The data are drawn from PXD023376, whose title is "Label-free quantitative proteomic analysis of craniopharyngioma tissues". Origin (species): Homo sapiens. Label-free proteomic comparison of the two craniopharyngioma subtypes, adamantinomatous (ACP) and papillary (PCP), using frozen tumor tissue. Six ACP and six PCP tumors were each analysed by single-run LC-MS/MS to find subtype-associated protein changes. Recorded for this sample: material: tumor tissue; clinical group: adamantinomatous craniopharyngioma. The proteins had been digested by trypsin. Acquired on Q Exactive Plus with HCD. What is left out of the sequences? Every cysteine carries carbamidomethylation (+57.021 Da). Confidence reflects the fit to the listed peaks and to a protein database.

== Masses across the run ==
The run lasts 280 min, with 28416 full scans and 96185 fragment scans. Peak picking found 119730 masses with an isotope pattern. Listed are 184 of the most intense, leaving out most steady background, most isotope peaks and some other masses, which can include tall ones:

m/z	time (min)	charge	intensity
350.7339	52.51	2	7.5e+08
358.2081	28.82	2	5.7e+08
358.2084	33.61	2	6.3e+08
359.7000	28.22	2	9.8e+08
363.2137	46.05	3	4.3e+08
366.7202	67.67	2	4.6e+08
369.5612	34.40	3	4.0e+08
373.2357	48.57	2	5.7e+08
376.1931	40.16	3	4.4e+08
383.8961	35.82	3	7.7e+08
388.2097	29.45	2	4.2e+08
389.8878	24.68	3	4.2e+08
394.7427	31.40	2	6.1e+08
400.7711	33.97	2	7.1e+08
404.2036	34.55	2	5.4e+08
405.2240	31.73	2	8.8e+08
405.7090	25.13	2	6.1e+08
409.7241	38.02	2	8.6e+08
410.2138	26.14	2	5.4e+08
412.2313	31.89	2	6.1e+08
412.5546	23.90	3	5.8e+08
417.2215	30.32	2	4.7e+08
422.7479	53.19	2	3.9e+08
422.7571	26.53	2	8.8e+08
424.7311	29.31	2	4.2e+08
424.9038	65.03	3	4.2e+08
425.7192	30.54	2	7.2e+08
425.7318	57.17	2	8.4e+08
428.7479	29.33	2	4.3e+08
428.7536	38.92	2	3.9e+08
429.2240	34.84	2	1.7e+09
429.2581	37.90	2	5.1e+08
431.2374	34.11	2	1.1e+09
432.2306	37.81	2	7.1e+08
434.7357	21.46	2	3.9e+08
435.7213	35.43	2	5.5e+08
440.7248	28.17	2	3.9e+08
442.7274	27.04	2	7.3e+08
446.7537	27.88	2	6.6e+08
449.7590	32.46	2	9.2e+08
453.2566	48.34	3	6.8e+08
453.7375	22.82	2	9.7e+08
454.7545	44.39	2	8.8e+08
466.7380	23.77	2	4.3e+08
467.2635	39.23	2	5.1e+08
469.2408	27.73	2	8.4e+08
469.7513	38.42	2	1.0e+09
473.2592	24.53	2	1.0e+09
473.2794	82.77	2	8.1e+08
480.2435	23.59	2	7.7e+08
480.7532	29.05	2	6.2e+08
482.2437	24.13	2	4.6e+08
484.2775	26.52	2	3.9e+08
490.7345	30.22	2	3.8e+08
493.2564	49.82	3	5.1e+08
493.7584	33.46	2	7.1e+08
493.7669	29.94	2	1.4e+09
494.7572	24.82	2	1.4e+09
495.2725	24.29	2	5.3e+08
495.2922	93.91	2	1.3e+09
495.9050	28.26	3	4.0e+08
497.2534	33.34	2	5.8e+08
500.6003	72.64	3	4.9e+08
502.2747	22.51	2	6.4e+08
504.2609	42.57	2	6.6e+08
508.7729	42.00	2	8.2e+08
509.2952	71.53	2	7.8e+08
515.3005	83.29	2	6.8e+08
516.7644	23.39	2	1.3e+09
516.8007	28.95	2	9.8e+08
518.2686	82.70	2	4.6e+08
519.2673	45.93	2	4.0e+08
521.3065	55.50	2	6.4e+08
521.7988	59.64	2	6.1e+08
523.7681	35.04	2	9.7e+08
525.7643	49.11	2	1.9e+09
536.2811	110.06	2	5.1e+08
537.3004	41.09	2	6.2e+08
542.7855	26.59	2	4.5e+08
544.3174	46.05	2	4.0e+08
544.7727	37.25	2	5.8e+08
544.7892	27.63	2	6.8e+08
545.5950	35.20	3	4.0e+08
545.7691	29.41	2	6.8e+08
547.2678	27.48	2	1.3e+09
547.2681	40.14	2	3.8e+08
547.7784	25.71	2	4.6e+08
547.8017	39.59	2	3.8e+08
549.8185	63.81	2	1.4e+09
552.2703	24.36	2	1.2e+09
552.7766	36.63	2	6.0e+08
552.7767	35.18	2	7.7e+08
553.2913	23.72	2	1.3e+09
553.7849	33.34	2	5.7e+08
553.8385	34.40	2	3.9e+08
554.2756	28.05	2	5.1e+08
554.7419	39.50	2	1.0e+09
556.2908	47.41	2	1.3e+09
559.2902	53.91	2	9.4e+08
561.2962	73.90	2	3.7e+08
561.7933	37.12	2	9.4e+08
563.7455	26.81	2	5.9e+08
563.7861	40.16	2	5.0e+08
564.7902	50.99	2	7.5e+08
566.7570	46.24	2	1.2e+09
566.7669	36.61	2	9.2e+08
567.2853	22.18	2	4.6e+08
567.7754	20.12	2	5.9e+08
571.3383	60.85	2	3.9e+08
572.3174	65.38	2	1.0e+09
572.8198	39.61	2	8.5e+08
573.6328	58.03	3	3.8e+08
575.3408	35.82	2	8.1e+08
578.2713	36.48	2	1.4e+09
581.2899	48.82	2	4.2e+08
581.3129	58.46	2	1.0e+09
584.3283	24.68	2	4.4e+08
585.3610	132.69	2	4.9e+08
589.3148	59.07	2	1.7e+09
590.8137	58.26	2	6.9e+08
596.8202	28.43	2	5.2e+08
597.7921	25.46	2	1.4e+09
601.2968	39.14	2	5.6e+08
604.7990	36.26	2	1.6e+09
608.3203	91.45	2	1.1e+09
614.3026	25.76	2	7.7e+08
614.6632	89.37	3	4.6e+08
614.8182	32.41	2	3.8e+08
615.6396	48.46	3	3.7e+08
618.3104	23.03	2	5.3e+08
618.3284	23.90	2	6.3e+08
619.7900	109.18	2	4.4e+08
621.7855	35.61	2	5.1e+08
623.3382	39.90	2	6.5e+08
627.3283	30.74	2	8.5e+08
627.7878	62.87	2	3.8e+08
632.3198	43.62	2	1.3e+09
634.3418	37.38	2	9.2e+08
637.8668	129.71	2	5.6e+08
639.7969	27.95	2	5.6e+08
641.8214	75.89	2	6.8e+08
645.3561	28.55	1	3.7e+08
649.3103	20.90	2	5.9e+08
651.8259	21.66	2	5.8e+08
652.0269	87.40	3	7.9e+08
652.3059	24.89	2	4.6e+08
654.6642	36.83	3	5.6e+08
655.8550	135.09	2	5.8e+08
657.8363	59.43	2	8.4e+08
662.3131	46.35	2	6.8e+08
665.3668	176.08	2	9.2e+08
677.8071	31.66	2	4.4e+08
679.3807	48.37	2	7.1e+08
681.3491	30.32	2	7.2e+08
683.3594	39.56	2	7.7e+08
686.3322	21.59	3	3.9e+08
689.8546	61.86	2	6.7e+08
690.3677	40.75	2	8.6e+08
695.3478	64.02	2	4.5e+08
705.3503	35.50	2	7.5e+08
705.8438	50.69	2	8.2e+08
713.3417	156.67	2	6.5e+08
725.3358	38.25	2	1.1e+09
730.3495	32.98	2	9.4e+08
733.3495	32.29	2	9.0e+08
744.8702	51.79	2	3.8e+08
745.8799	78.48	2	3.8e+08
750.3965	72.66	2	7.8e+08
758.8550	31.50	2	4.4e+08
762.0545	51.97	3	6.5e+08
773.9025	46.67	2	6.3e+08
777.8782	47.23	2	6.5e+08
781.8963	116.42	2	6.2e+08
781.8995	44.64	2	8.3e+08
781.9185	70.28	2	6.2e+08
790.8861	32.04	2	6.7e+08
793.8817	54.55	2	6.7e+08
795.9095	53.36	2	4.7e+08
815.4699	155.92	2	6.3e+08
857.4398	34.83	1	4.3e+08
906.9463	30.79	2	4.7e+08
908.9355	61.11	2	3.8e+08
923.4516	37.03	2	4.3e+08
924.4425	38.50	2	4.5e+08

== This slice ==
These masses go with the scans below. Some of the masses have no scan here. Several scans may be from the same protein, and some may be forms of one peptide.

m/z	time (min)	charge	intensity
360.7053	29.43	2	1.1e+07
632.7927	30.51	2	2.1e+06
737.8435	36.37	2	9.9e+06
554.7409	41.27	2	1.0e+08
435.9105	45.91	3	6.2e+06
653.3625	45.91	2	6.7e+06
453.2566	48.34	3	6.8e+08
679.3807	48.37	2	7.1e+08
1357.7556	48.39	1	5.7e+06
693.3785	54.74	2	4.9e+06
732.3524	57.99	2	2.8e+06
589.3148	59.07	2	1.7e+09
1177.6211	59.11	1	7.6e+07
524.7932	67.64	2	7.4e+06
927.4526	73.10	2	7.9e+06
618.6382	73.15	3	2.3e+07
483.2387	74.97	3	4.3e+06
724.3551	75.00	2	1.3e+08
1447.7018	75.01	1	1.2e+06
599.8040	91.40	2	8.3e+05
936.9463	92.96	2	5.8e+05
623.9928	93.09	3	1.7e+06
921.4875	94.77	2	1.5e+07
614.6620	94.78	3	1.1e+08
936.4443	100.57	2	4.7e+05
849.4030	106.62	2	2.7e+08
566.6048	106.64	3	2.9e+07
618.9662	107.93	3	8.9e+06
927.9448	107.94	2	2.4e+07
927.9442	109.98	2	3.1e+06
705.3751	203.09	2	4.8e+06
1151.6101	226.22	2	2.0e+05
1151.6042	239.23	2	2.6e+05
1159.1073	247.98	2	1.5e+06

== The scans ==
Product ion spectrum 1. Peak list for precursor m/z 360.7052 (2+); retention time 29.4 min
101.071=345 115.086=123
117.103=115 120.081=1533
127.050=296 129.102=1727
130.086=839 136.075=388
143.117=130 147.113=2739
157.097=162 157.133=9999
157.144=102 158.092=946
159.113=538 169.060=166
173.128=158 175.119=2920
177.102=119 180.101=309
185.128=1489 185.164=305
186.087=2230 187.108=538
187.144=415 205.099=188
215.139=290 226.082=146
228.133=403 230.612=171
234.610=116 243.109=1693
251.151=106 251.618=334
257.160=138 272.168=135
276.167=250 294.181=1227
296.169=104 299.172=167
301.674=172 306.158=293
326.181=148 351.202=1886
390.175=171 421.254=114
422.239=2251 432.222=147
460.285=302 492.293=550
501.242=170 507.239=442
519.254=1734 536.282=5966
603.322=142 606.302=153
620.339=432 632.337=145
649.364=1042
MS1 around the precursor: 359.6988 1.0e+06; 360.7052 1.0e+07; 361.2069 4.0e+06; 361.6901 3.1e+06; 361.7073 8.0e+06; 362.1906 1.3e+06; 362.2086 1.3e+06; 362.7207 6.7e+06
Peptide call: ALNAGFK
Probability correct: 99%
Source protein: Glial fibrillary acidic protein (GFAP, P14136)
Fragment matches: 157.13 [a2], 536.28 [y5], 147.11 [y1], 422.24 [y4], 186.09 [int(NA)], 351.20 [y3], 519.25 [y5-NH3], 129.10 [y1-H2O], 243.11 [int(NAG)], 120.08 [Imm-F], 185.13 [b2], 294.18 [y2], 649.36 [y6], 158.09 [int(NA-CO)], 130.09 [y1-NH3], 228.13 [int(LN)], 390.18 [int(NAGF)], 299.17 [b3], 632.34 [y6-NH3]

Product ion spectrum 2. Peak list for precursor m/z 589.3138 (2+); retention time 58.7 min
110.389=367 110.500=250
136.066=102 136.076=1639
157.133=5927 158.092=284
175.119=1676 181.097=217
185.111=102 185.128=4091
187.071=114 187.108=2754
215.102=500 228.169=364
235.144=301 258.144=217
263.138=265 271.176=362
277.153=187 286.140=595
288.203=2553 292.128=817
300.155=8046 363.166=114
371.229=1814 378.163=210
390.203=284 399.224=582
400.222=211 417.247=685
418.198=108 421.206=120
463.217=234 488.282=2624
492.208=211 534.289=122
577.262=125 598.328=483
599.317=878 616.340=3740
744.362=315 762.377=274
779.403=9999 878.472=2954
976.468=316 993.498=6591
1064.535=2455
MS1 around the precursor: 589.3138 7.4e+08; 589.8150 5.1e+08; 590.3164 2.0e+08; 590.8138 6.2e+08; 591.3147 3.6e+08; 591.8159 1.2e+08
Peptide call: LADVYQAELR
Probability correct: 99%
Source protein: Glial fibrillary acidic protein (GFAP, P14136)
Fragment matches: 779.40 [y6], 300.16 [b3], 993.50 [y8], 157.13 [a2], 185.13 [b2], 616.34 [y5], 878.47 [y7], 187.11 [int(DV-CO)], 488.28 [y4], 288.20 [y2], 1064.54 [y9], 371.23 [a4], 175.12 [y1], 136.08 [Imm-Y], 599.32 [y5-NH3], 292.13 [int(YQ)], 417.25 [y3], 286.14 [int(ADV)], 399.22 [b4], 215.10 [int(DV)], 598.33 [y5-H2O], 271.18 [y2-NH3], 976.47 [y8-NH3], 744.36 [b7-NH3], 235.14 [int(VY-CO)], 158.09 [y1-NH3], 390.20 [y6(2+)], 762.38 [y6-NH3], 263.14 [int(VY)], 400.22 [y3-NH3], 492.21 [int(YQAE)], 378.16 [int(DVY)], 187.07 [int(AD)], 363.17 [int(YQA)]

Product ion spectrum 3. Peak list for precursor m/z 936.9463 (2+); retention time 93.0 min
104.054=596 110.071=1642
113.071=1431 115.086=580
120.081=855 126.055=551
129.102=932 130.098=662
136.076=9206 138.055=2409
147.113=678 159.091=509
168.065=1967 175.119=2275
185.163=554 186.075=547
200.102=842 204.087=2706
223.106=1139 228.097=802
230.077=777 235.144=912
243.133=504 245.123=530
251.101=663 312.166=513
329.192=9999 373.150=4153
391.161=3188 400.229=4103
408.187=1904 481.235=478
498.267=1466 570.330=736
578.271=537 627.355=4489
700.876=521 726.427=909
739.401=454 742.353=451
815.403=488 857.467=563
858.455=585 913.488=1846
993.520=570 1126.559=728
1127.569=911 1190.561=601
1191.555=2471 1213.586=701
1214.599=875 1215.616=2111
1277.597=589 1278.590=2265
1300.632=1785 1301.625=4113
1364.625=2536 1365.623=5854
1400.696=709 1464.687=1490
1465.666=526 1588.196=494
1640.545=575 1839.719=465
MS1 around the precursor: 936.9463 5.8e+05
Peptide call: RSYVSSGEM(ox)MVGGLAPGR picked at isotope +3
Probability correct: 85%
Runners-up: RSYVSSGEMM(ox)VGGLAPGR picked at isotope +3 (5%)
Source protein: Glial fibrillary acidic protein (GFAP, P14136)
Fragment matches, taking the likeliest candidate: 329.19 [y3], 136.08 [Imm-Y], 1365.62 [y14+i], 627.36 [y7], 1301.63 [y14-CH4SO+i], 400.23 [y4], 1364.63 [y14], 1191.56 [y12+i], 175.12 [y1], 1278.59 [y13+i], 1300.63 [y14-CH4SO], 1127.57 [y12-CH4SO+i], 726.43 [y8], 570.33 [y6], 1126.56 [y12-CH4SO], 1190.56 [y12], 104.05 [Imm-M], 1277.60 [y13], 857.47 [y9], 312.17 [y3-NH3]

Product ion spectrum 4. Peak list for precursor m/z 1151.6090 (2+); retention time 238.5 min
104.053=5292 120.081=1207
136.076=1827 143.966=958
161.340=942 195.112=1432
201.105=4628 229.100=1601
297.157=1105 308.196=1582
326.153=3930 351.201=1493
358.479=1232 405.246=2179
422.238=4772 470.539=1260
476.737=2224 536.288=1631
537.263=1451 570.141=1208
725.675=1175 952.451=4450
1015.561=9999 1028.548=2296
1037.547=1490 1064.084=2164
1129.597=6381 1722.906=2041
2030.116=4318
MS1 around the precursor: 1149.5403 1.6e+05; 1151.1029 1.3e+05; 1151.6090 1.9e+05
Peptide call: MPPPLPTRVDFSLAGALN(deam)AGFK picked at isotope +2
Probability correct: 60%
Source protein: Glial fibrillary acidic protein (GFAP, P14136), if the peptide is right
Fragment matches: 104.05 [Imm-M], 422.24 [y4], 201.11 [a2], 326.15 [b3], 405.25 [int(PPPL)], 536.29 [b5], 229.10 [b2], 308.20 [int(PPL)], 351.20 [y3], 537.26 [y5], 120.08 [Imm-F]

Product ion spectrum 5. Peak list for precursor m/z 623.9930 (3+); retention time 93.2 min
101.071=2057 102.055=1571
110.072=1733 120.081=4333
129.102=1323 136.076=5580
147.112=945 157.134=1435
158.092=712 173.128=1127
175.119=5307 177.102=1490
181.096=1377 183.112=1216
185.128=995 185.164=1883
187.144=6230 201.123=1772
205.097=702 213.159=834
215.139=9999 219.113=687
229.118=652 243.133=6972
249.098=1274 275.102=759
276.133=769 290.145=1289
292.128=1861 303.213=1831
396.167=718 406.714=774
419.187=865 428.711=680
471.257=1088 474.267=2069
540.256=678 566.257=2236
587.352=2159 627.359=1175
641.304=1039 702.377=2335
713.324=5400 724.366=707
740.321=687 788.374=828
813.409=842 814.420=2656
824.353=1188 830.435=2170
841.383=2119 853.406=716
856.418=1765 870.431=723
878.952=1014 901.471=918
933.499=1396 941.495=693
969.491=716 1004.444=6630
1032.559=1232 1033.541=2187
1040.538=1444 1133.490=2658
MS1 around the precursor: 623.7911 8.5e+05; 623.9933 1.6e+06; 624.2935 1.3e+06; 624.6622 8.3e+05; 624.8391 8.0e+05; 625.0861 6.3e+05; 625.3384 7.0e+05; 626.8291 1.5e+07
Peptide call: LEVERDNLAQDLAT(fo)VR
Probability correct: 85%
Source protein: Glial fibrillary acidic protein (GFAP, P14136)
Fragment matches: 215.14 [a2], 243.13 [b2], 175.12 [y1], 814.42 [y14(2+)], 702.38 [y6], 830.44 [y7], 587.35 [y5], 474.27 [y4], 101.07 [Imm-Q], 856.42 [b7], 102.06 [Imm-E], 1040.54 [b9], 878.95 [y15(2+)], 901.47 [y8], 813.41 [y7-NH3], 406.71 [y7-H2O(2+)], 870.43 [y15-NH3(2+)], 969.49 [b8], 158.09 [y1-NH3], 724.37 [b6-H2O], 428.71 [b7(2+)]

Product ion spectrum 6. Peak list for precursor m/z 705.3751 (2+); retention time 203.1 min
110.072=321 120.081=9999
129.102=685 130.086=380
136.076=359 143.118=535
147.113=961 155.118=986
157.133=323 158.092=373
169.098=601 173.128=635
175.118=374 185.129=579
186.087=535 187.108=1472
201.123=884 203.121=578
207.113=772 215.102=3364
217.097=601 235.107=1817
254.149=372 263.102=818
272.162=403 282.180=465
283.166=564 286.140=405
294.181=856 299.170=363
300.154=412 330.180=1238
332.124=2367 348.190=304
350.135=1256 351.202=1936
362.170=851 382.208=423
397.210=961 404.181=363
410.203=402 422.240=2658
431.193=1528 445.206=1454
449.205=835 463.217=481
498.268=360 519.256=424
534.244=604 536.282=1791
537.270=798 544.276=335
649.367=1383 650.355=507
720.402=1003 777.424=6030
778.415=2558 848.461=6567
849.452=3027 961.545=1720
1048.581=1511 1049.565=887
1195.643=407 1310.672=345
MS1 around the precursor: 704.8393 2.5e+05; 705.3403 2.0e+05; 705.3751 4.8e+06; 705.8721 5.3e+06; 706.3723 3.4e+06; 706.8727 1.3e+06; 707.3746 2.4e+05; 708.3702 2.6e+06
Relative to scan 1, the neutral mass is about 689.34 Da heavier. Recurring here: scan 1's y1, y2, y3, y4, y5 and y6.
Peptide call: VDFSLAGALNAGFK
Probability correct: 99%
Source protein: Glial fibrillary acidic protein (GFAP, P14136)
Fragment matches: 120.08 [Imm-F], 848.46 [y9], 777.42 [y8], 215.10 [b2], 422.24 [y4], 332.12 [int(DFS-H2O)], 351.20 [y3], 235.11 [int(FS)], 536.28 [y5], 961.55 [y10], 431.19 [b4-H2O], 1048.58 [y11], 187.11 [a2], 649.37 [y6], 350.14 [int(DFS)], 330.18 [int(FSL-H2O)], 720.40 [y7], 147.11 [y1], 201.12 [int(SL)], 294.18 [y2], 362.17 [b3], 449.21 [b4], 263.10 [int(DF)], 207.11 [int(FS-CO)], 129.10 [y1-H2O], 173.13 [int(SL-CO)], 217.10 [int(FS-H2O)], 185.13 [int(LA)], 186.09 [int(NA)], 463.22 [int(DFSL)], 519.26 [y5-NH3], 1195.64 [y12], 272.16 [int(SLA)], 130.09 [y1-NH3], 158.09 [int(NA-CO)], 254.15 [int(SLA-H2O)], 299.17 [int(ALN)], 1310.67 [y13], 544.28 [b5-H2O], 157.13 [int(LA-CO)], 348.19 [int(FSL)]

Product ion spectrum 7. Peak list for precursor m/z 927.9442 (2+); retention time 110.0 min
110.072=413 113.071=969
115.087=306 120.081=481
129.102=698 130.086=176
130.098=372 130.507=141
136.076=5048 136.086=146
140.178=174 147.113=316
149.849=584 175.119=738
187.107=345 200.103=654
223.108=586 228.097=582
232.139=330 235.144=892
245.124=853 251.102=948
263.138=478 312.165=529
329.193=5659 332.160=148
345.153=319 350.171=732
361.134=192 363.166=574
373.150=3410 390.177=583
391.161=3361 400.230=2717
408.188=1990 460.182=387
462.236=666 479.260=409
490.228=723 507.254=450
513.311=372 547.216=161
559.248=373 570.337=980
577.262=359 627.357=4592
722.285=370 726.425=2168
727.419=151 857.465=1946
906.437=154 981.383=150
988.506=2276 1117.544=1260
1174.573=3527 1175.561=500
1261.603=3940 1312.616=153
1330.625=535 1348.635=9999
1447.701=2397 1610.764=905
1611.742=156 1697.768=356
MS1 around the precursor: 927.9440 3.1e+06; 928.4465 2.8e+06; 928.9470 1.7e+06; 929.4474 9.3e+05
Peptide call: R(cit)SYVSSGEMMVGGLAPGR
Probability correct: 90%
Source protein: Glial fibrillary acidic protein (GFAP, P14136)
Fragment matches: 1348.64 [y14], 329.19 [y3], 136.08 [Imm-Y], 627.36 [y7], 1261.60 [y13], 1174.57 [y12], 391.16 [b3-NH3], 400.23 [y4], 1447.70 [y15], 988.51 [y10], 726.43 [y8], 408.19 [b3], 857.47 [y9], 1117.54 [y11], 570.34 [y6], 251.10 [int(SY)], 1610.76 [y16], 235.14 [int(YV-CO)], 245.12 [b2], 175.12 [y1], 350.17 [int(SYV)], 490.23 [b4-NH3], 223.11 [int(SY-CO)], 390.18 [b3-H2O], 228.10 [b2-NH3], 1330.63 [y14-H2O], 312.17 [y3-NH3], 263.14 [int(YV)], 507.25 [b4], 479.26 [a4], 130.10 [a1], 513.31 [y5], 577.26 [b5-NH3], 187.11 [int(VS)], 232.14 [y2], 361.13 [int(SSGE)], 332.16 [int(SYV-H2O)]

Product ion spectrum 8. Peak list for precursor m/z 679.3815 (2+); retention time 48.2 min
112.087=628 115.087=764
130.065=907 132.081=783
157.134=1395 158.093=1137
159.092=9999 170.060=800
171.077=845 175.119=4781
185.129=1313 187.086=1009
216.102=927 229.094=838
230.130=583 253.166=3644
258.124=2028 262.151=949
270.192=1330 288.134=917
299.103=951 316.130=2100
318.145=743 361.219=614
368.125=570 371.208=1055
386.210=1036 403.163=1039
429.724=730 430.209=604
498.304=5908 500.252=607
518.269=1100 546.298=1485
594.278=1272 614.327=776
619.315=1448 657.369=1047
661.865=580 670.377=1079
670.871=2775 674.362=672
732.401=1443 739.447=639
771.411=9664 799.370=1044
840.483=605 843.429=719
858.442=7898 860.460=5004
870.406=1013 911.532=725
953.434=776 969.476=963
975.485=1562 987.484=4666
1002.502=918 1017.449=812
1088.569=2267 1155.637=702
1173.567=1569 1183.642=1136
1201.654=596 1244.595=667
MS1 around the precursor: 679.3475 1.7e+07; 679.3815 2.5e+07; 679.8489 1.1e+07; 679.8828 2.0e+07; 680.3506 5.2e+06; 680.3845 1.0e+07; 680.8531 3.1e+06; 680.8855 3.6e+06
Peptide call: LRLDQLTANSAR
Probability correct: 99%
Source protein: Glial fibrillary acidic protein (GFAP, P14136)
Fragment matches: 498.30 [b4], 860.46 [y8], 175.12 [y1], 253.17 [b2-NH3], 670.87 [p-NH3(2+)], 1088.57 [y10], 975.49 [y9], 619.32 [y6], 732.40 [y7], 270.19 [b2], 158.09 [y1-NH3], 1183.64 [b11], 518.27 [y5], 670.38 [p-H2O(2+)], 614.33 [y11-NH3(2+)], 911.53 [b8], 843.43 [y8-NH3], 739.45 [b6], 112.09 [Imm-R-NH3], 361.22 [b6-H2O(2+)], 430.21 [y4-NH3]

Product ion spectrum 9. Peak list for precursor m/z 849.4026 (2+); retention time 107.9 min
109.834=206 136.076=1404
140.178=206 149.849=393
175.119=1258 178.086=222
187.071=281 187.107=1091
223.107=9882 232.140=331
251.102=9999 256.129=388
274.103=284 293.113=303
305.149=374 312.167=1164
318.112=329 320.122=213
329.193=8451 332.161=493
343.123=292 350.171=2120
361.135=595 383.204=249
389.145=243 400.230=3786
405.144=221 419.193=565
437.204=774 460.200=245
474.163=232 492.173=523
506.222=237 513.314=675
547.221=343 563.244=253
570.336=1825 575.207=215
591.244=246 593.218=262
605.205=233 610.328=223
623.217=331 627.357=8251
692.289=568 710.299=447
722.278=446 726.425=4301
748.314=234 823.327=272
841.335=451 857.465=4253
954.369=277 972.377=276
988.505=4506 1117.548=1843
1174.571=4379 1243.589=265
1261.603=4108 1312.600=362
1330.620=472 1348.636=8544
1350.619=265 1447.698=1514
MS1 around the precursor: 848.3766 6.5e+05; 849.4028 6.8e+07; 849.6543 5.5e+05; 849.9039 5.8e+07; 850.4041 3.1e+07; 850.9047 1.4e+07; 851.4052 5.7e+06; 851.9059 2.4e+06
Compared with scan 7, this peptide measures about 157.08 Da lighter. The peaks in common include that scan's y8, y9, y10, y11, y12, y13, y14 and y15. Shifted by that mass: scan 7's b3 to 251.10 (b2 here), b4 to 350.17 (b3 here).
Peptide call: SYVSSGEMMVGGLAPGR
Probability correct: 99%
Source protein: Glial fibrillary acidic protein (GFAP, P14136)
Fragment matches: 251.10 [b2], 223.11 [a2], 1348.64 [y14], 329.19 [y3], 627.36 [y7], 988.51 [y10], 1174.57 [y12], 726.43 [y8], 857.47 [y9], 1261.60 [y13], 400.23 [y4], 350.17 [b3], 1117.55 [y11], 570.34 [y6], 1447.70 [y15], 136.08 [Imm-Y], 175.12 [y1], 312.17 [y3-NH3], 187.11 [int(VS)], 437.20 [b4], 513.31 [y5], 361.14 [int(SSGE)], 692.29 [b7-H2O], 419.19 [b4-H2O], 332.16 [b3-H2O], 1330.62 [y14-H2O], 841.34 [b8], 710.30 [b7], 232.14 [y2], 318.11 [int(GEM)], 274.10 [int(SGE)], 187.07 [int(GE)], 954.37 [b9-H2O], 972.38 [b9], 823.33 [b8-H2O], 1243.59 [y13-H2O], 563.24 [b6-H2O], 383.20 [y4-NH3], 506.22 [b5-H2O], 610.33 [y7-NH3], 405.14 [int(SGEM)]

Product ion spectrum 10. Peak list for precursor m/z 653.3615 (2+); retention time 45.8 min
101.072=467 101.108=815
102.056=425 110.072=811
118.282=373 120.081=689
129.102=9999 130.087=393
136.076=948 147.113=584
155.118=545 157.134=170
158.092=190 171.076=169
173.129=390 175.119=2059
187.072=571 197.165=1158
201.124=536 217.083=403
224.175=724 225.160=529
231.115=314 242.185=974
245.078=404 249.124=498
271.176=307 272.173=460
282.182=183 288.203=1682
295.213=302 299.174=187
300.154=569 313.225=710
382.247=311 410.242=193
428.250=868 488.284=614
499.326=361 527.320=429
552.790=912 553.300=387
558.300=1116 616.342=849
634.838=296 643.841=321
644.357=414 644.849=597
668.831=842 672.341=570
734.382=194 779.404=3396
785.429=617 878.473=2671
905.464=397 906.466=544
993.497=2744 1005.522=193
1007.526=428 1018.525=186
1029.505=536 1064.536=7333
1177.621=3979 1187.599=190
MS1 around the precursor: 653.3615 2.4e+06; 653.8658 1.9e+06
Compared with scan 2, the neutral mass is about 128.10 Da heavier. Recurring here: scan 2's y1, y2, y4, y5, y6, y7, y8 and y9. Moved by the same mass: that scan's b2 to 313.23 (b3 here), b3 to 428.25 (b4 here), b4 to 527.32 (b5 here).
Peptide call: KLADVYQAELR
Probability correct: 99%
Source protein: Glial fibrillary acidic protein (GFAP, P14136)
Fragment matches: 1064.54 [y9], 1177.62 [y10], 779.40 [y6], 993.50 [y8], 878.47 [y7], 175.12 [y1], 288.20 [y2], 242.19 [b2], 136.08 [Imm-Y], 428.25 [b4], 616.34 [y5], 101.11 [a1], 224.18 [b2-H2O], 313.23 [b3], 488.28 [y4], 644.85 [p-NH3(2+)], 187.07 [int(AD)], 300.15 [int(LAD)], 225.16 [b2-NH3], 101.07 [Imm-Q], 527.32 [b5], 102.06 [Imm-E], 644.36 [p-H2O(2+)], 499.33 [a5], 271.18 [y2-NH3], 295.21 [b3-H2O], 410.24 [b4-H2O], 158.09 [y1-NH3], 1018.53 [b9]

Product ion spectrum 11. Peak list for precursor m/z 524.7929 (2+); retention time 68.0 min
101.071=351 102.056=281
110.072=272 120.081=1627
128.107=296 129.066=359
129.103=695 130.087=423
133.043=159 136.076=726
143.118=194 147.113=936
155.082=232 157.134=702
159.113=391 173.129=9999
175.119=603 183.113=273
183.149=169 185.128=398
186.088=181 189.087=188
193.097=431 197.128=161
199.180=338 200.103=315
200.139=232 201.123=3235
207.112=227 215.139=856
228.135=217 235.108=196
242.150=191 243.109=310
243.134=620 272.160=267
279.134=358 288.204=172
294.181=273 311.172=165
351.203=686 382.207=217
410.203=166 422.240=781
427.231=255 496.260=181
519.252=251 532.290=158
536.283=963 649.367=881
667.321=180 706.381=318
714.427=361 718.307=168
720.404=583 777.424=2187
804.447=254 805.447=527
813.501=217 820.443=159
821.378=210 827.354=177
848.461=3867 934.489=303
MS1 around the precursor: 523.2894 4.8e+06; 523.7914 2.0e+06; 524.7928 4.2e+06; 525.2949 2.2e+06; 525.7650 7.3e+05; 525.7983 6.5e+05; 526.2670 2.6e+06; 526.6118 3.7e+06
Against scan 1, this peptide measures about 328.18 Da heavier. Recurring here: that scan's y1, y2, y3, y4, y5 and y6.
Peptide call: SLAGALNAGFK
Probability correct: 99%
Source protein: Glial fibrillary acidic protein (GFAP, P14136)
Fragment matches: 173.13 [a2], 848.46 [y9], 201.12 [b2], 777.42 [y8], 120.08 [Imm-F], 536.28 [y5], 147.11 [y1], 649.37 [y6], 422.24 [y4], 157.13 [int(LA-CO)], 129.10 [y1-H2O], 351.20 [y3], 720.40 [y7], 130.09 [y1-NH3], 185.13 [int(LA)], 129.07 [int(AG)], 101.07 [int(AG-CO)], 200.10 [int(AGA)], 243.11 [int(NAG)], 294.18 [y2], 183.11 [b2-H2O], 272.16 [b3], 519.25 [y5-NH3], 200.14 [int(LN-CO)], 382.21 [b5-H2O], 228.14 [int(LN)], 242.15 [int(LAG)], 186.09 [int(NA)], 311.17 [b4-H2O]

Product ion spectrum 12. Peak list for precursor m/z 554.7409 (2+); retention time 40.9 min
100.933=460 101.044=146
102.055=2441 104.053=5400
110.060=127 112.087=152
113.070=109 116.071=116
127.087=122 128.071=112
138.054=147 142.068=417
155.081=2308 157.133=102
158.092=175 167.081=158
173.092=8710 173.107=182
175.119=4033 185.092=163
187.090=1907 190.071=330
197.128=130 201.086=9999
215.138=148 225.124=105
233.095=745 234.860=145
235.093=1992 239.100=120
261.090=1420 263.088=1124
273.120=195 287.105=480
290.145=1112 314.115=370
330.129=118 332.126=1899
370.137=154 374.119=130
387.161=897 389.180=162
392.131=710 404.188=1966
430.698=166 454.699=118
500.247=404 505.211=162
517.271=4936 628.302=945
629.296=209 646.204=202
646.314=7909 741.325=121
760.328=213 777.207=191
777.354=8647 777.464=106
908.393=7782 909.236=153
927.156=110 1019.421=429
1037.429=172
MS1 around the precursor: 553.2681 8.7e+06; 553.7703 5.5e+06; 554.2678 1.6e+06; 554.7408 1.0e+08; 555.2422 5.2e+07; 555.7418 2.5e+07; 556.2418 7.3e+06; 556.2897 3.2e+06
Peptide call: AEMMELNDR
Probability correct: 99%
Source protein: Glial fibrillary acidic protein (GFAP, P14136)
Fragment matches: 201.09 [b2], 173.09 [a2], 777.35 [y6], 646.31 [y5], 908.39 [y7], 104.05 [Imm-M], 517.27 [y4], 175.12 [y1], 102.06 [Imm-E], 235.09 [int(MM-CO)], 404.19 [y3], 332.13 [b3], 261.09 [int(EM)], 263.09 [int(MM)], 290.15 [y2], 628.30 [y5-H2O], 387.16 [y3-NH3], 233.10 [int(EM-CO)], 392.13 [int(EMM)], 1019.42 [y8-H2O], 500.25 [y4-NH3], 314.12 [b3-H2O], 760.33 [y6-NH3], 273.12 [y2-NH3], 158.09 [y1-NH3], 1037.43 [y8], 389.18 [y6(2+)], 505.21 [int(MMEL)], 112.09 [Imm-R-NH3], 374.12 [int(EMM-H2O)], 454.70 [y7(2+)]

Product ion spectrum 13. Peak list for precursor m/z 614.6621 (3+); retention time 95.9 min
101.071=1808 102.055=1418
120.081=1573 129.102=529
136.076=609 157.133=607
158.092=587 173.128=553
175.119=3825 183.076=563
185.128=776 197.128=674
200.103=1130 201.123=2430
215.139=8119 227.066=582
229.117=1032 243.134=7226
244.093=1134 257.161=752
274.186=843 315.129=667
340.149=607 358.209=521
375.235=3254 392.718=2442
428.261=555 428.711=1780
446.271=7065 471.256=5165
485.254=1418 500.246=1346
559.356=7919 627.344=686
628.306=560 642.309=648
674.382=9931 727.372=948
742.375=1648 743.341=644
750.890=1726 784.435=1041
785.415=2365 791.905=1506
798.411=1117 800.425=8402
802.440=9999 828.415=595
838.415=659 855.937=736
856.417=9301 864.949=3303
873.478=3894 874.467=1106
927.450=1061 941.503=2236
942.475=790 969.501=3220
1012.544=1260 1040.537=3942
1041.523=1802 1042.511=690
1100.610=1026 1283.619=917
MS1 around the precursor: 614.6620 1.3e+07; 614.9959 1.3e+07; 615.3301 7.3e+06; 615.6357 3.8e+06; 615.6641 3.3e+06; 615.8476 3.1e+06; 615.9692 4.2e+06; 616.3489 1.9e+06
Compared with scan 5, the neutral mass is about 27.99 Da lighter. Recurring here: scan 5's b2, b7, b7(2+), b8, b9 and y1. Moved by the same mass: that scan's y4 to 446.27, y5 to 559.36, y6 to 674.38, y7 to 802.44, y8 to 873.48.
Peptide call: LEVERDNLAQDLATVR
Probability correct: 99%
Source protein: Glial fibrillary acidic protein (GFAP, P14136)
Fragment matches: 802.44 [y7], 674.38 [y6], 856.42 [b7], 800.43 [y14(2+)], 215.14 [a2], 559.36 [y5], 243.13 [b2], 446.27 [y4], 1040.54 [b9], 873.48 [y8], 175.12 [y1], 864.95 [y15(2+)], 375.24 [y3], 969.50 [b8], 392.72 [y7-H2O(2+)], 201.12 [int(TV)], 785.42 [y7-NH3], 941.50 [a8], 101.07 [Imm-Q], 428.71 [b7(2+)], 750.89 [y13(2+)], 742.38 [b6], 791.91 [y14-NH3(2+)], 102.06 [Imm-E], 485.25 [b8(2+)], 500.25 [int(VERD)], 1012.54 [a9], 244.09 [int(QD)], 200.10 [int(AQ)], 784.44 [y7-H2O], 229.12 [int(EV)], 1100.61 [y10], 1283.62 [b11], 274.19 [y2], 185.13 [int(LA)], 257.16 [y2-NH3], 855.94 [y15-H2O(2+)], 627.34 [b5], 315.13 [int(AQD)], 642.31 [b11(2+)], 157.13 [int(LA-CO)], 828.42 [a7], 158.09 [y1-NH3], 428.26 [y4-H2O], 173.13 [int(TV-CO)], 358.21 [y3-NH3]

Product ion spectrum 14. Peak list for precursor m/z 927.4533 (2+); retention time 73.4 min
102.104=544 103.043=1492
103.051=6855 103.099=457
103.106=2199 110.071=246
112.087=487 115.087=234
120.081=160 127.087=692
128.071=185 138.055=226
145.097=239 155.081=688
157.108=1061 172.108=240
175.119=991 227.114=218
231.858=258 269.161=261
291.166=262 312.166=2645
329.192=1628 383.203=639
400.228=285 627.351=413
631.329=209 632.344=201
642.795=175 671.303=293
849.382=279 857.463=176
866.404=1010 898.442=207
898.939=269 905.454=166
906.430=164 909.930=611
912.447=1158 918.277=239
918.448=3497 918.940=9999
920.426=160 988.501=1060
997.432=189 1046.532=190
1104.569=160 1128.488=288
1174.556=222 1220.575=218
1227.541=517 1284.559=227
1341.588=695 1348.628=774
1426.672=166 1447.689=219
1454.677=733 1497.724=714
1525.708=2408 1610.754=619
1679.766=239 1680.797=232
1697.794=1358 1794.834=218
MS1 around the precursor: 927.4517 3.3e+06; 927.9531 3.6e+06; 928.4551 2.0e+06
Compared with scan 7, this peptide measures about 0.98 Da lighter. Shared peaks include that scan's y4, y7, y9, y10, y12, y14, y15 and y16.
Peptide call: RSYVSSGEMMVGGLAPGR
Probability correct: 99%
Source protein: Glial fibrillary acidic protein (GFAP, P14136)
Fragment matches: 918.94 [p-NH3(2+)], 918.45 [p-H2O(2+)], 312.17 [y3-NH3], 1525.71 [b15], 329.19 [y3], 1697.79 [y17], 157.11 [y1-H2O], 988.50 [y10], 866.40 [b8], 175.12 [y1], 1348.63 [y14], 1454.68 [b14], 1341.59 [b13], 127.09 [int(PG-CO)], 155.08 [int(PG)], 383.20 [y4-NH3], 1610.75 [y16], 1227.54 [b11], 112.09 [Imm-R-NH3], 627.35 [y7], 671.30 [b13(2+)], 1128.49 [b10], 400.23 [y4], 849.38 [b8-NH3], 1679.77 [b17], 1680.80 [y17-NH3], 1284.56 [b12], 1174.56 [y12], 1447.69 [y15], 227.11 [b2-NH3], 997.43 [b9], 857.46 [y9], 642.80 [b12(2+)], 1426.67 [a14]

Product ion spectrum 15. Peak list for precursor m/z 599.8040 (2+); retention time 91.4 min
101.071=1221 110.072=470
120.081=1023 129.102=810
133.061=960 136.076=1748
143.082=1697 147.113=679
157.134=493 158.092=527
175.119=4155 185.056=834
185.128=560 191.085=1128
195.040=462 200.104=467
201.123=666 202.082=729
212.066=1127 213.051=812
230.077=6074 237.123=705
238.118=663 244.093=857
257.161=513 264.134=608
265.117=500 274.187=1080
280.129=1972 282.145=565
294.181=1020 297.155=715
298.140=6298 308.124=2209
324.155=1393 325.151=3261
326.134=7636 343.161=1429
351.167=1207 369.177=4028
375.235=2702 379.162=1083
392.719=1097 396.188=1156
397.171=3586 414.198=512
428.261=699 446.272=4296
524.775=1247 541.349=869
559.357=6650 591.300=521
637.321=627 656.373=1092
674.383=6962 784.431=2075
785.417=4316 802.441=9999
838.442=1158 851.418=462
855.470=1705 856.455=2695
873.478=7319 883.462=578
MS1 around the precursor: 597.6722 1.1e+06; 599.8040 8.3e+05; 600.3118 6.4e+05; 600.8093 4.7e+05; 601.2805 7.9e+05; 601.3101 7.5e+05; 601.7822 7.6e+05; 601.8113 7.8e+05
Peptide call: unassigned

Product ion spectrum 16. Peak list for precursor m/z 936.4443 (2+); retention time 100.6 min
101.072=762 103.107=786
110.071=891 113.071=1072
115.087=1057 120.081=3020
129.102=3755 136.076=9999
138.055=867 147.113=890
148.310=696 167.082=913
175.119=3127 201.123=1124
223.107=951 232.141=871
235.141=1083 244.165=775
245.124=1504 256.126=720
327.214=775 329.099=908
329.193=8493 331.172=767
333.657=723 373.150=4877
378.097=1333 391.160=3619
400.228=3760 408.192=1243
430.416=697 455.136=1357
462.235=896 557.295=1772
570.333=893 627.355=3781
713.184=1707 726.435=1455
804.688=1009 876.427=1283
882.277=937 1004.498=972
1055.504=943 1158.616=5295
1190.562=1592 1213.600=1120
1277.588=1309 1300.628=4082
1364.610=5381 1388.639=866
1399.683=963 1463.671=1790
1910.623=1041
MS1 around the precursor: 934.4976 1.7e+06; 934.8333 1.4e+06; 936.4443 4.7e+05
Peptide call: RSYVSSGEM(ox)MVGGLAPGR picked at isotope +2
Probability correct: 60%
Runners-up: RSYVSSGEMM(ox)VGGLAPGR picked at isotope +2 (25%)
Source protein: Glial fibrillary acidic protein (GFAP, P14136)
Fragment matches, taking the likeliest candidate: 136.08 [Imm-Y], 329.19 [y3], 1364.61 [y14], 1300.63 [y14-CH4SO], 627.36 [y7], 400.23 [y4], 175.12 [y1], 1463.67 [y15], 1190.56 [y12], 726.44 [y8], 1277.59 [y13], 1213.60 [y13-CH4SO], 1004.50 [y10], 570.33 [y6], 232.14 [y2]

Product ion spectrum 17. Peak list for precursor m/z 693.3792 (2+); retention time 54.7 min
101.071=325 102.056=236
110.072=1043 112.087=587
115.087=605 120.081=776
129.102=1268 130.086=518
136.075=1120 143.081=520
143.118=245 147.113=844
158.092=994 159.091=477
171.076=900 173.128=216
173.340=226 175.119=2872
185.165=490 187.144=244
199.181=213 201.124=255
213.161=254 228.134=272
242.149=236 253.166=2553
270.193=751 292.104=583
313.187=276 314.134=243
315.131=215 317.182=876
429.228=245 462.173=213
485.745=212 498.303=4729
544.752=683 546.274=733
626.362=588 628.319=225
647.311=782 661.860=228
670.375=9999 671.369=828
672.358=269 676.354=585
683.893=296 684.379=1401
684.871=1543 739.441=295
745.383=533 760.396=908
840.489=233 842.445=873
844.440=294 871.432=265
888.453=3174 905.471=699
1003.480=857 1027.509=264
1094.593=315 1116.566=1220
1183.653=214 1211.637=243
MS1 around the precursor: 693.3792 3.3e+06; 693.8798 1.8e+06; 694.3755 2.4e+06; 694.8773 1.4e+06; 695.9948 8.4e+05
Against scan 8, the neutral mass is about 28.00 Da heavier. The peaks in common include that scan's b2, b4, b6 and y1. Shifted by that mass: scan 8's b11 to 1211.64, y6 to 647.31, y7 to 760.40, y8 to 888.45, y9 to 1003.48.
Peptide call: LRLDQLTANS(fo)AR
Probability correct: 75%
Runners-up: LRLDQLT(fo)ANSAR (5%)
Source protein: Glial fibrillary acidic protein (GFAP, P14136), if the peptide is right
Fragment matches, taking the likeliest candidate: 498.30 [b4], 888.45 [y8], 175.12 [y1], 253.17 [b2-NH3], 684.87 [p-NH3(2+)], 684.38 [p-H2O(2+)], 1116.57 [y10], 158.09 [y1-NH3], 760.40 [y7], 1003.48 [y9], 647.31 [y6], 270.19 [b2], 626.36 [b5], 112.09 [Imm-R-NH3], 101.07 [Imm-Q], 739.44 [b6], 871.43 [y8-NH3], 1211.64 [b11], 242.15 [int(QL)], 840.49 [b7], 628.32 [y11-NH3(2+)]

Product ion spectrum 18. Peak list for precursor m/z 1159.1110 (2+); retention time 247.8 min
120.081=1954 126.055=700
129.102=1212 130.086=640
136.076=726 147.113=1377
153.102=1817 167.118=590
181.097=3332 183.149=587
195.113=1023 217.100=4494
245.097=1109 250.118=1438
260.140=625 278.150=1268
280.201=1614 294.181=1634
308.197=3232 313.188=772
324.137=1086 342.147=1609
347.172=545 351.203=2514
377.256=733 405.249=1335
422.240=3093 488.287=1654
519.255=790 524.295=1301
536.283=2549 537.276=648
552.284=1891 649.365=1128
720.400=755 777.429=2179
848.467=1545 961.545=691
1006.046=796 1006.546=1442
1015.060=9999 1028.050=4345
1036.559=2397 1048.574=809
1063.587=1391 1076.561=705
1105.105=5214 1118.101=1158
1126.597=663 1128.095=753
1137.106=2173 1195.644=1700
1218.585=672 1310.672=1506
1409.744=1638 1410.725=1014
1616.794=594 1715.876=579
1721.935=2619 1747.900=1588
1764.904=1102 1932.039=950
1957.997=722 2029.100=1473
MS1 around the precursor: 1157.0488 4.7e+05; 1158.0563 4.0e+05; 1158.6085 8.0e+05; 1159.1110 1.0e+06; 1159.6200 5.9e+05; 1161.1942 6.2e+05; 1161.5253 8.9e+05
Peptide call: M(ox)PPPLPTRVDFSLAGALNAGFK picked at isotope +2
Probability correct: 95%
Source protein: Glial fibrillary acidic protein (GFAP, P14136)
Fragment matches: 217.10 [a2], 181.10 [b2-CH4SO], 308.20 [int(PPL)], 422.24 [y4], 536.28 [y5], 351.20 [y3], 777.43 [y8], 120.08 [Imm-F], 552.28 [b5], 1195.64 [y12], 488.29 [b5-CH4SO], 1409.74 [y14], 294.18 [y2], 342.15 [b3], 848.47 [y9], 1310.67 [y13], 147.11 [y1], 405.25 [int(PPPL)], 278.15 [b3-CH4SO], 129.10 [y1-H2O], 649.37 [y6], 245.10 [b2], 324.14 [b3-H2O], 1048.57 [y11], 519.26 [y5-NH3], 313.19 [int(LAGA)], 720.40 [y7], 1076.56 [b21-NH3(2+)], 961.55 [y10], 130.09 [y1-NH3]

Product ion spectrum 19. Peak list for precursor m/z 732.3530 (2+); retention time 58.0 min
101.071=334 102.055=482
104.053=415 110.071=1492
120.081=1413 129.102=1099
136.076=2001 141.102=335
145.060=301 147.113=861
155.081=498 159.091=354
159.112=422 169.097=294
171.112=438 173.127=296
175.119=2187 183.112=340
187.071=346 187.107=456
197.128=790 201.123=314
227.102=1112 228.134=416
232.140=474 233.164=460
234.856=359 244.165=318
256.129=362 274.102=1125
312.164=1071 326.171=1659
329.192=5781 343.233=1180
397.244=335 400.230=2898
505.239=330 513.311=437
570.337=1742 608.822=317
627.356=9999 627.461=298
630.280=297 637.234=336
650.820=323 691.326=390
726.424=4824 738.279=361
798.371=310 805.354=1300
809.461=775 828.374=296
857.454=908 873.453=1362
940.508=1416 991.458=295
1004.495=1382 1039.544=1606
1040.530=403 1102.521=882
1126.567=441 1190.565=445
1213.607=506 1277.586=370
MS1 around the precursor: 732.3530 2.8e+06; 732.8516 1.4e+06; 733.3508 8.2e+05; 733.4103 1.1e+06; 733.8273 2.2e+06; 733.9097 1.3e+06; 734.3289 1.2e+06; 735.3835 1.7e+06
Compared with scan 9, this peptide measures about 234.10 Da lighter. Shared peaks include scan 9's y1, y2, y3, y4, y5, y6, y7 and y8. Moved by the same mass: scan 9's b9 to 738.28 (b7 here).
Peptide call: VSSGEMM(ox)VGGLAPGR
Probability correct: 60%
Runners-up: VSSGEM(ox)MVGGLAPGR (35%)
Source protein: Glial fibrillary acidic protein (GFAP, P14136)
Fragment matches, taking the likeliest candidate: 627.36 [y7], 329.19 [y3], 726.42 [y8], 400.23 [y4], 175.12 [y1], 570.34 [y6], 1004.50 [y10], 873.45 [y9], 274.10 [int(SGE)], 312.16 [y3-NH3], 809.46 [y9-CH4SO], 155.08 [int(PG)], 102.06 [Imm-E], 232.14 [y2], 187.11 [b2], 1190.57 [y12], 1126.57 [y12-CH4SO], 171.11 [int(GL)], 513.31 [y5], 159.11 [a2], 228.13 [int(GGL)], 104.05 [Imm-M], 1277.59 [y13], 256.13 [b3-H2O], 738.28 [b7], 187.07 [int(GE)], 145.06 [int(SG)], 169.10 [b2-H2O]

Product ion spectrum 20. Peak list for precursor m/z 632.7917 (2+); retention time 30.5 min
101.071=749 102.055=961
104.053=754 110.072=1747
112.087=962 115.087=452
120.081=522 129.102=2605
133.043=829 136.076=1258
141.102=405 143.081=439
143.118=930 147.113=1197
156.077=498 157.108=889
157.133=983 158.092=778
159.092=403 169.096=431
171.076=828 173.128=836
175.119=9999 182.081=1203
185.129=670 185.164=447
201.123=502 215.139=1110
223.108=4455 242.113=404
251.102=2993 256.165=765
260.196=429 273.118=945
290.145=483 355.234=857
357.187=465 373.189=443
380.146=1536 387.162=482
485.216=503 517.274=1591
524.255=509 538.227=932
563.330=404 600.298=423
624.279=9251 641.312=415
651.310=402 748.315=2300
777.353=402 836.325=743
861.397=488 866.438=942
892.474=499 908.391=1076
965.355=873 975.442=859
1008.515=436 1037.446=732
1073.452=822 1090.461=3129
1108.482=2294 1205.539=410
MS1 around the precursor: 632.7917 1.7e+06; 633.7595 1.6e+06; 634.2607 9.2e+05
Against scan 12, the neutral mass is about 156.10 Da heavier. The peaks in common include that scan's y1, y2, y4, y6, y7 and y8. Moved by the same mass: scan 12's b2 to 357.19 (b3 here).
Peptide call: RAEMMELNDR
Probability correct: 99%
Source protein: Glial fibrillary acidic protein (GFAP, P14136)
Fragment matches: 175.12 [y1], 624.28 [p-NH3(2+)], 1090.46 [b9], 748.32 [b6], 1108.48 [y9], 517.27 [y4], 908.39 [y7], 112.09 [Imm-R-NH3], 102.06 [Imm-E], 273.12 [y2-NH3], 157.11 [y1-H2O], 975.44 [b8], 1073.45 [b9-NH3], 158.09 [y1-NH3], 104.05 [Imm-M], 1037.45 [y8], 861.40 [b7], 290.15 [y2], 387.16 [y3-NH3], 357.19 [b3], 777.35 [y6]

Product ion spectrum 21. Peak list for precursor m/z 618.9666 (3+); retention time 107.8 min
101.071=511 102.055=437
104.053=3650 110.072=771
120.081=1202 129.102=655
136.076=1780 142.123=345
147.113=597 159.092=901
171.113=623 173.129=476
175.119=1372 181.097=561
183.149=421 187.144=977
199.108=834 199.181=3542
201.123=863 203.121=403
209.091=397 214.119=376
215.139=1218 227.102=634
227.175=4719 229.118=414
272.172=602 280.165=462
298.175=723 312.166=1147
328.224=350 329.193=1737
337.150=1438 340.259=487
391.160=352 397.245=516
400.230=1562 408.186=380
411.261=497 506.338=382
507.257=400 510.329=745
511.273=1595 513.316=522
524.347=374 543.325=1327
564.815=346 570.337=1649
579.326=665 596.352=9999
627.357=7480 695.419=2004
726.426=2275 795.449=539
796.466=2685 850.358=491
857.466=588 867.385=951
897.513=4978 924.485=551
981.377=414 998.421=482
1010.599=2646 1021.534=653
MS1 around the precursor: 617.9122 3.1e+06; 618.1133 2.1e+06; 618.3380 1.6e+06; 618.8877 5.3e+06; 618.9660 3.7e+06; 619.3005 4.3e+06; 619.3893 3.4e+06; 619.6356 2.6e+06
Same neutral mass as scan 7, at another charge, but 2 min earlier. Recurring here: that scan's y1, y3, y4, y5, y6, y7, y8 and y9.
Peptide call: R(cit)SYVSSGEMMVGGLAPGR
Probability correct: 85%
Source protein: Glial fibrillary acidic protein (GFAP, P14136)
Fragment matches: 627.36 [y7], 104.05 [Imm-M], 726.43 [y8], 136.08 [Imm-Y], 329.19 [y3], 570.34 [y6], 400.23 [y4], 175.12 [y1], 312.17 [y3-NH3], 867.39 [b8], 857.47 [y9], 513.32 [y5], 850.36 [b8-NH3], 998.42 [b9], 102.06 [Imm-E], 507.26 [b4], 408.19 [b3], 214.12 [int(VGG)], 391.16 [b3-NH3]

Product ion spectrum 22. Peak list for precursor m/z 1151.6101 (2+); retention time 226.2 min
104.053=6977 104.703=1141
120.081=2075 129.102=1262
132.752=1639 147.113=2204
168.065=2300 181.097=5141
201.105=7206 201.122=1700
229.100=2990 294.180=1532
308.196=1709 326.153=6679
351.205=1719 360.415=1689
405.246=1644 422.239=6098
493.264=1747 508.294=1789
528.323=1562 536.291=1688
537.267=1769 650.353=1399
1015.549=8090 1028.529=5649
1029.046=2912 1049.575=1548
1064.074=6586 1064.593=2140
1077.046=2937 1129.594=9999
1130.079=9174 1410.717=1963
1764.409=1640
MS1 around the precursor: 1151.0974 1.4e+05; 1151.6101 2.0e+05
Peptide call: MPPPLPTRVDFSLAGALN(deam)AGFK picked at isotope +2
Probability correct: 70%
Source protein: Glial fibrillary acidic protein (GFAP, P14136), if the peptide is right
Fragment matches: 201.11 [a2], 104.05 [Imm-M], 326.15 [b3], 422.24 [y4], 229.10 [b2], 147.11 [y1], 120.08 [Imm-F], 1410.72 [y14], 508.29 [a5], 537.27 [y5], 351.21 [y3], 308.20 [int(PPL)], 536.29 [b5], 1049.58 [y11], 294.18 [y2], 650.35 [y6], 129.10 [y1-H2O]

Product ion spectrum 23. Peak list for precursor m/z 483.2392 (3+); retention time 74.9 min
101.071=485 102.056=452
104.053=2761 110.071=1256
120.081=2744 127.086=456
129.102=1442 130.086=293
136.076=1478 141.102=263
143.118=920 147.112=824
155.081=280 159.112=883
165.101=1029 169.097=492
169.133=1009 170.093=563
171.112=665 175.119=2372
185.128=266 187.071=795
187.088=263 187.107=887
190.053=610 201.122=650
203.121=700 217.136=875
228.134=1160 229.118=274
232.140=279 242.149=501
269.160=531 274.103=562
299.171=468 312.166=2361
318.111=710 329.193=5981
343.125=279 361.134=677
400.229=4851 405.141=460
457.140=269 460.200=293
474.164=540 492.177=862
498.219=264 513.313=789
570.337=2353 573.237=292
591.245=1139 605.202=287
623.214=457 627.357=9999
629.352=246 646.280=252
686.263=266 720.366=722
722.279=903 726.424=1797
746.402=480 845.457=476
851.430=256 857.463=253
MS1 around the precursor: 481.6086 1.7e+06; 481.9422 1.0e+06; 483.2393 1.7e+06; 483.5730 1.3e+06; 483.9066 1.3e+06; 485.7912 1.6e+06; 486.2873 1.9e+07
Against scan 9, this peptide measures about 250.09 Da lighter. The peaks in common include scan 9's y2, y3, y4, y5, y6, y7, y8 and y9. Moved by the same mass: that scan's b4 to 187.11 (b2 here), b7 to 460.20 (b5 here), b8 to 591.25 (b6 here), b9 to 722.28 (b7 here).
Peptide call: VSSGEMMVGGLAPGR
Probability correct: 99%
Source protein: Glial fibrillary acidic protein (GFAP, P14136)
Fragment matches: 627.36 [y7], 329.19 [y3], 400.23 [y4], 104.05 [Imm-M], 175.12 [y1], 312.17 [y3-NH3], 570.34 [y6], 726.42 [y8], 228.13 [int(GGL)], 591.25 [b6], 165.10 [y3(2+)], 143.12 [int(GL-CO)], 722.28 [b7], 187.11 [b2], 159.11 [a2], 187.07 [int(GE)], 513.31 [y5], 318.11 [int(GEM)], 361.13 [int(SSGE)], 171.11 [int(GL)], 274.10 [int(SGE)], 242.15 [int(GLA)], 169.10 [b2-H2O], 299.17 [int(GGLA)], 405.14 [int(SGEM)], 127.09 [int(PG-CO)], 102.06 [Imm-E], 460.20 [b5], 573.24 [b6-H2O], 155.08 [int(PG)], 232.14 [y2], 185.13 [int(LA)], 857.46 [y9]

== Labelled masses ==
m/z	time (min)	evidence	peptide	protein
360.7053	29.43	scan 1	ALNAGFK	GFAP
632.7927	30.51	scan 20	RAEMMELNDR	GFAP
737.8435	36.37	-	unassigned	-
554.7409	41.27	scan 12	AEMMELNDR	GFAP
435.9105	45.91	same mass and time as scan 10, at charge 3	KLADVYQAELR	GFAP
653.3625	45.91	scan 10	KLADVYQAELR	GFAP
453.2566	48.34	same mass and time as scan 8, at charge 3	LRLDQLTANSAR	GFAP
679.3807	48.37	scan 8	LRLDQLTANSAR	GFAP
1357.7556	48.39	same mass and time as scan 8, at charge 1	LRLDQLTANSAR	GFAP
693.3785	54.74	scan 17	LRLDQLTANS(fo)AR (uncertain)	GFAP, if the peptide is right
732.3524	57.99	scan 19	VSSGEMM(ox)VGGLAPGR (site uncertain)	GFAP
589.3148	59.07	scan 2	LADVYQAELR	GFAP
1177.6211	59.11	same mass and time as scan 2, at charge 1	LADVYQAELR	GFAP
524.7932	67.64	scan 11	SLAGALNAGFK	GFAP
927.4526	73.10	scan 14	RSYVSSGEMMVGGLAPGR	GFAP
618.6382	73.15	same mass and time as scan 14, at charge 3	RSYVSSGEMMVGGLAPGR	GFAP
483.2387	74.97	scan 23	VSSGEMMVGGLAPGR	GFAP
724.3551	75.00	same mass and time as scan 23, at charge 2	VSSGEMMVGGLAPGR	GFAP
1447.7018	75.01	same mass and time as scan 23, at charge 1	VSSGEMMVGGLAPGR	GFAP
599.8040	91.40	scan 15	unassigned	-
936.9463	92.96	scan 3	RSYVSSGEM(ox)MVGGLAPGR picked at isotope +3 (site uncertain)	GFAP
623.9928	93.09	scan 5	LEVERDNLAQDLAT(fo)VR	GFAP
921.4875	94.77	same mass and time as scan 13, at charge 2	LEVERDNLAQDLATVR	GFAP
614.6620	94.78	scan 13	LEVERDNLAQDLATVR	GFAP
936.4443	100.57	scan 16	RSYVSSGEM(ox)MVGGLAPGR picked at isotope +2 (site uncertain)	GFAP
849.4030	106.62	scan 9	SYVSSGEMMVGGLAPGR	GFAP
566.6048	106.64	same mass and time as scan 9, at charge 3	SYVSSGEMMVGGLAPGR	GFAP
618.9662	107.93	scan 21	R(cit)SYVSSGEMMVGGLAPGR	GFAP
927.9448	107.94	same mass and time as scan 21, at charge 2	R(cit)SYVSSGEMMVGGLAPGR	GFAP
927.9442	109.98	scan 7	R(cit)SYVSSGEMMVGGLAPGR	GFAP
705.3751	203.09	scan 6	VDFSLAGALNAGFK	GFAP
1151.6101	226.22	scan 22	MPPPLPTRVDFSLAGALN(deam)AGFK picked at isotope +2 (uncertain)	GFAP, if the peptide is right
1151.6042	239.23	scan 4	MPPPLPTRVDFSLAGALN(deam)AGFK picked at isotope +2 (uncertain)	GFAP, if the peptide is right
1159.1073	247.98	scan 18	M(ox)PPPLPTRVDFSLAGALNAGFK picked at isotope +2	GFAP

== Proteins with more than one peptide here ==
- Scans 1, 2, 3, 5, 6, 7, 8, 9, 10, 11, 12, 13, 14, 16, 18, 19, 20, 21 and 23: 13 peptides of Glial fibrillary acidic protein (GFAP, P14136). These scans cover residues 12-29, 42-63, 70-79, 111-121 and 125-152 of its 432 residues. Scans 4, 17 and 22 may belong here too.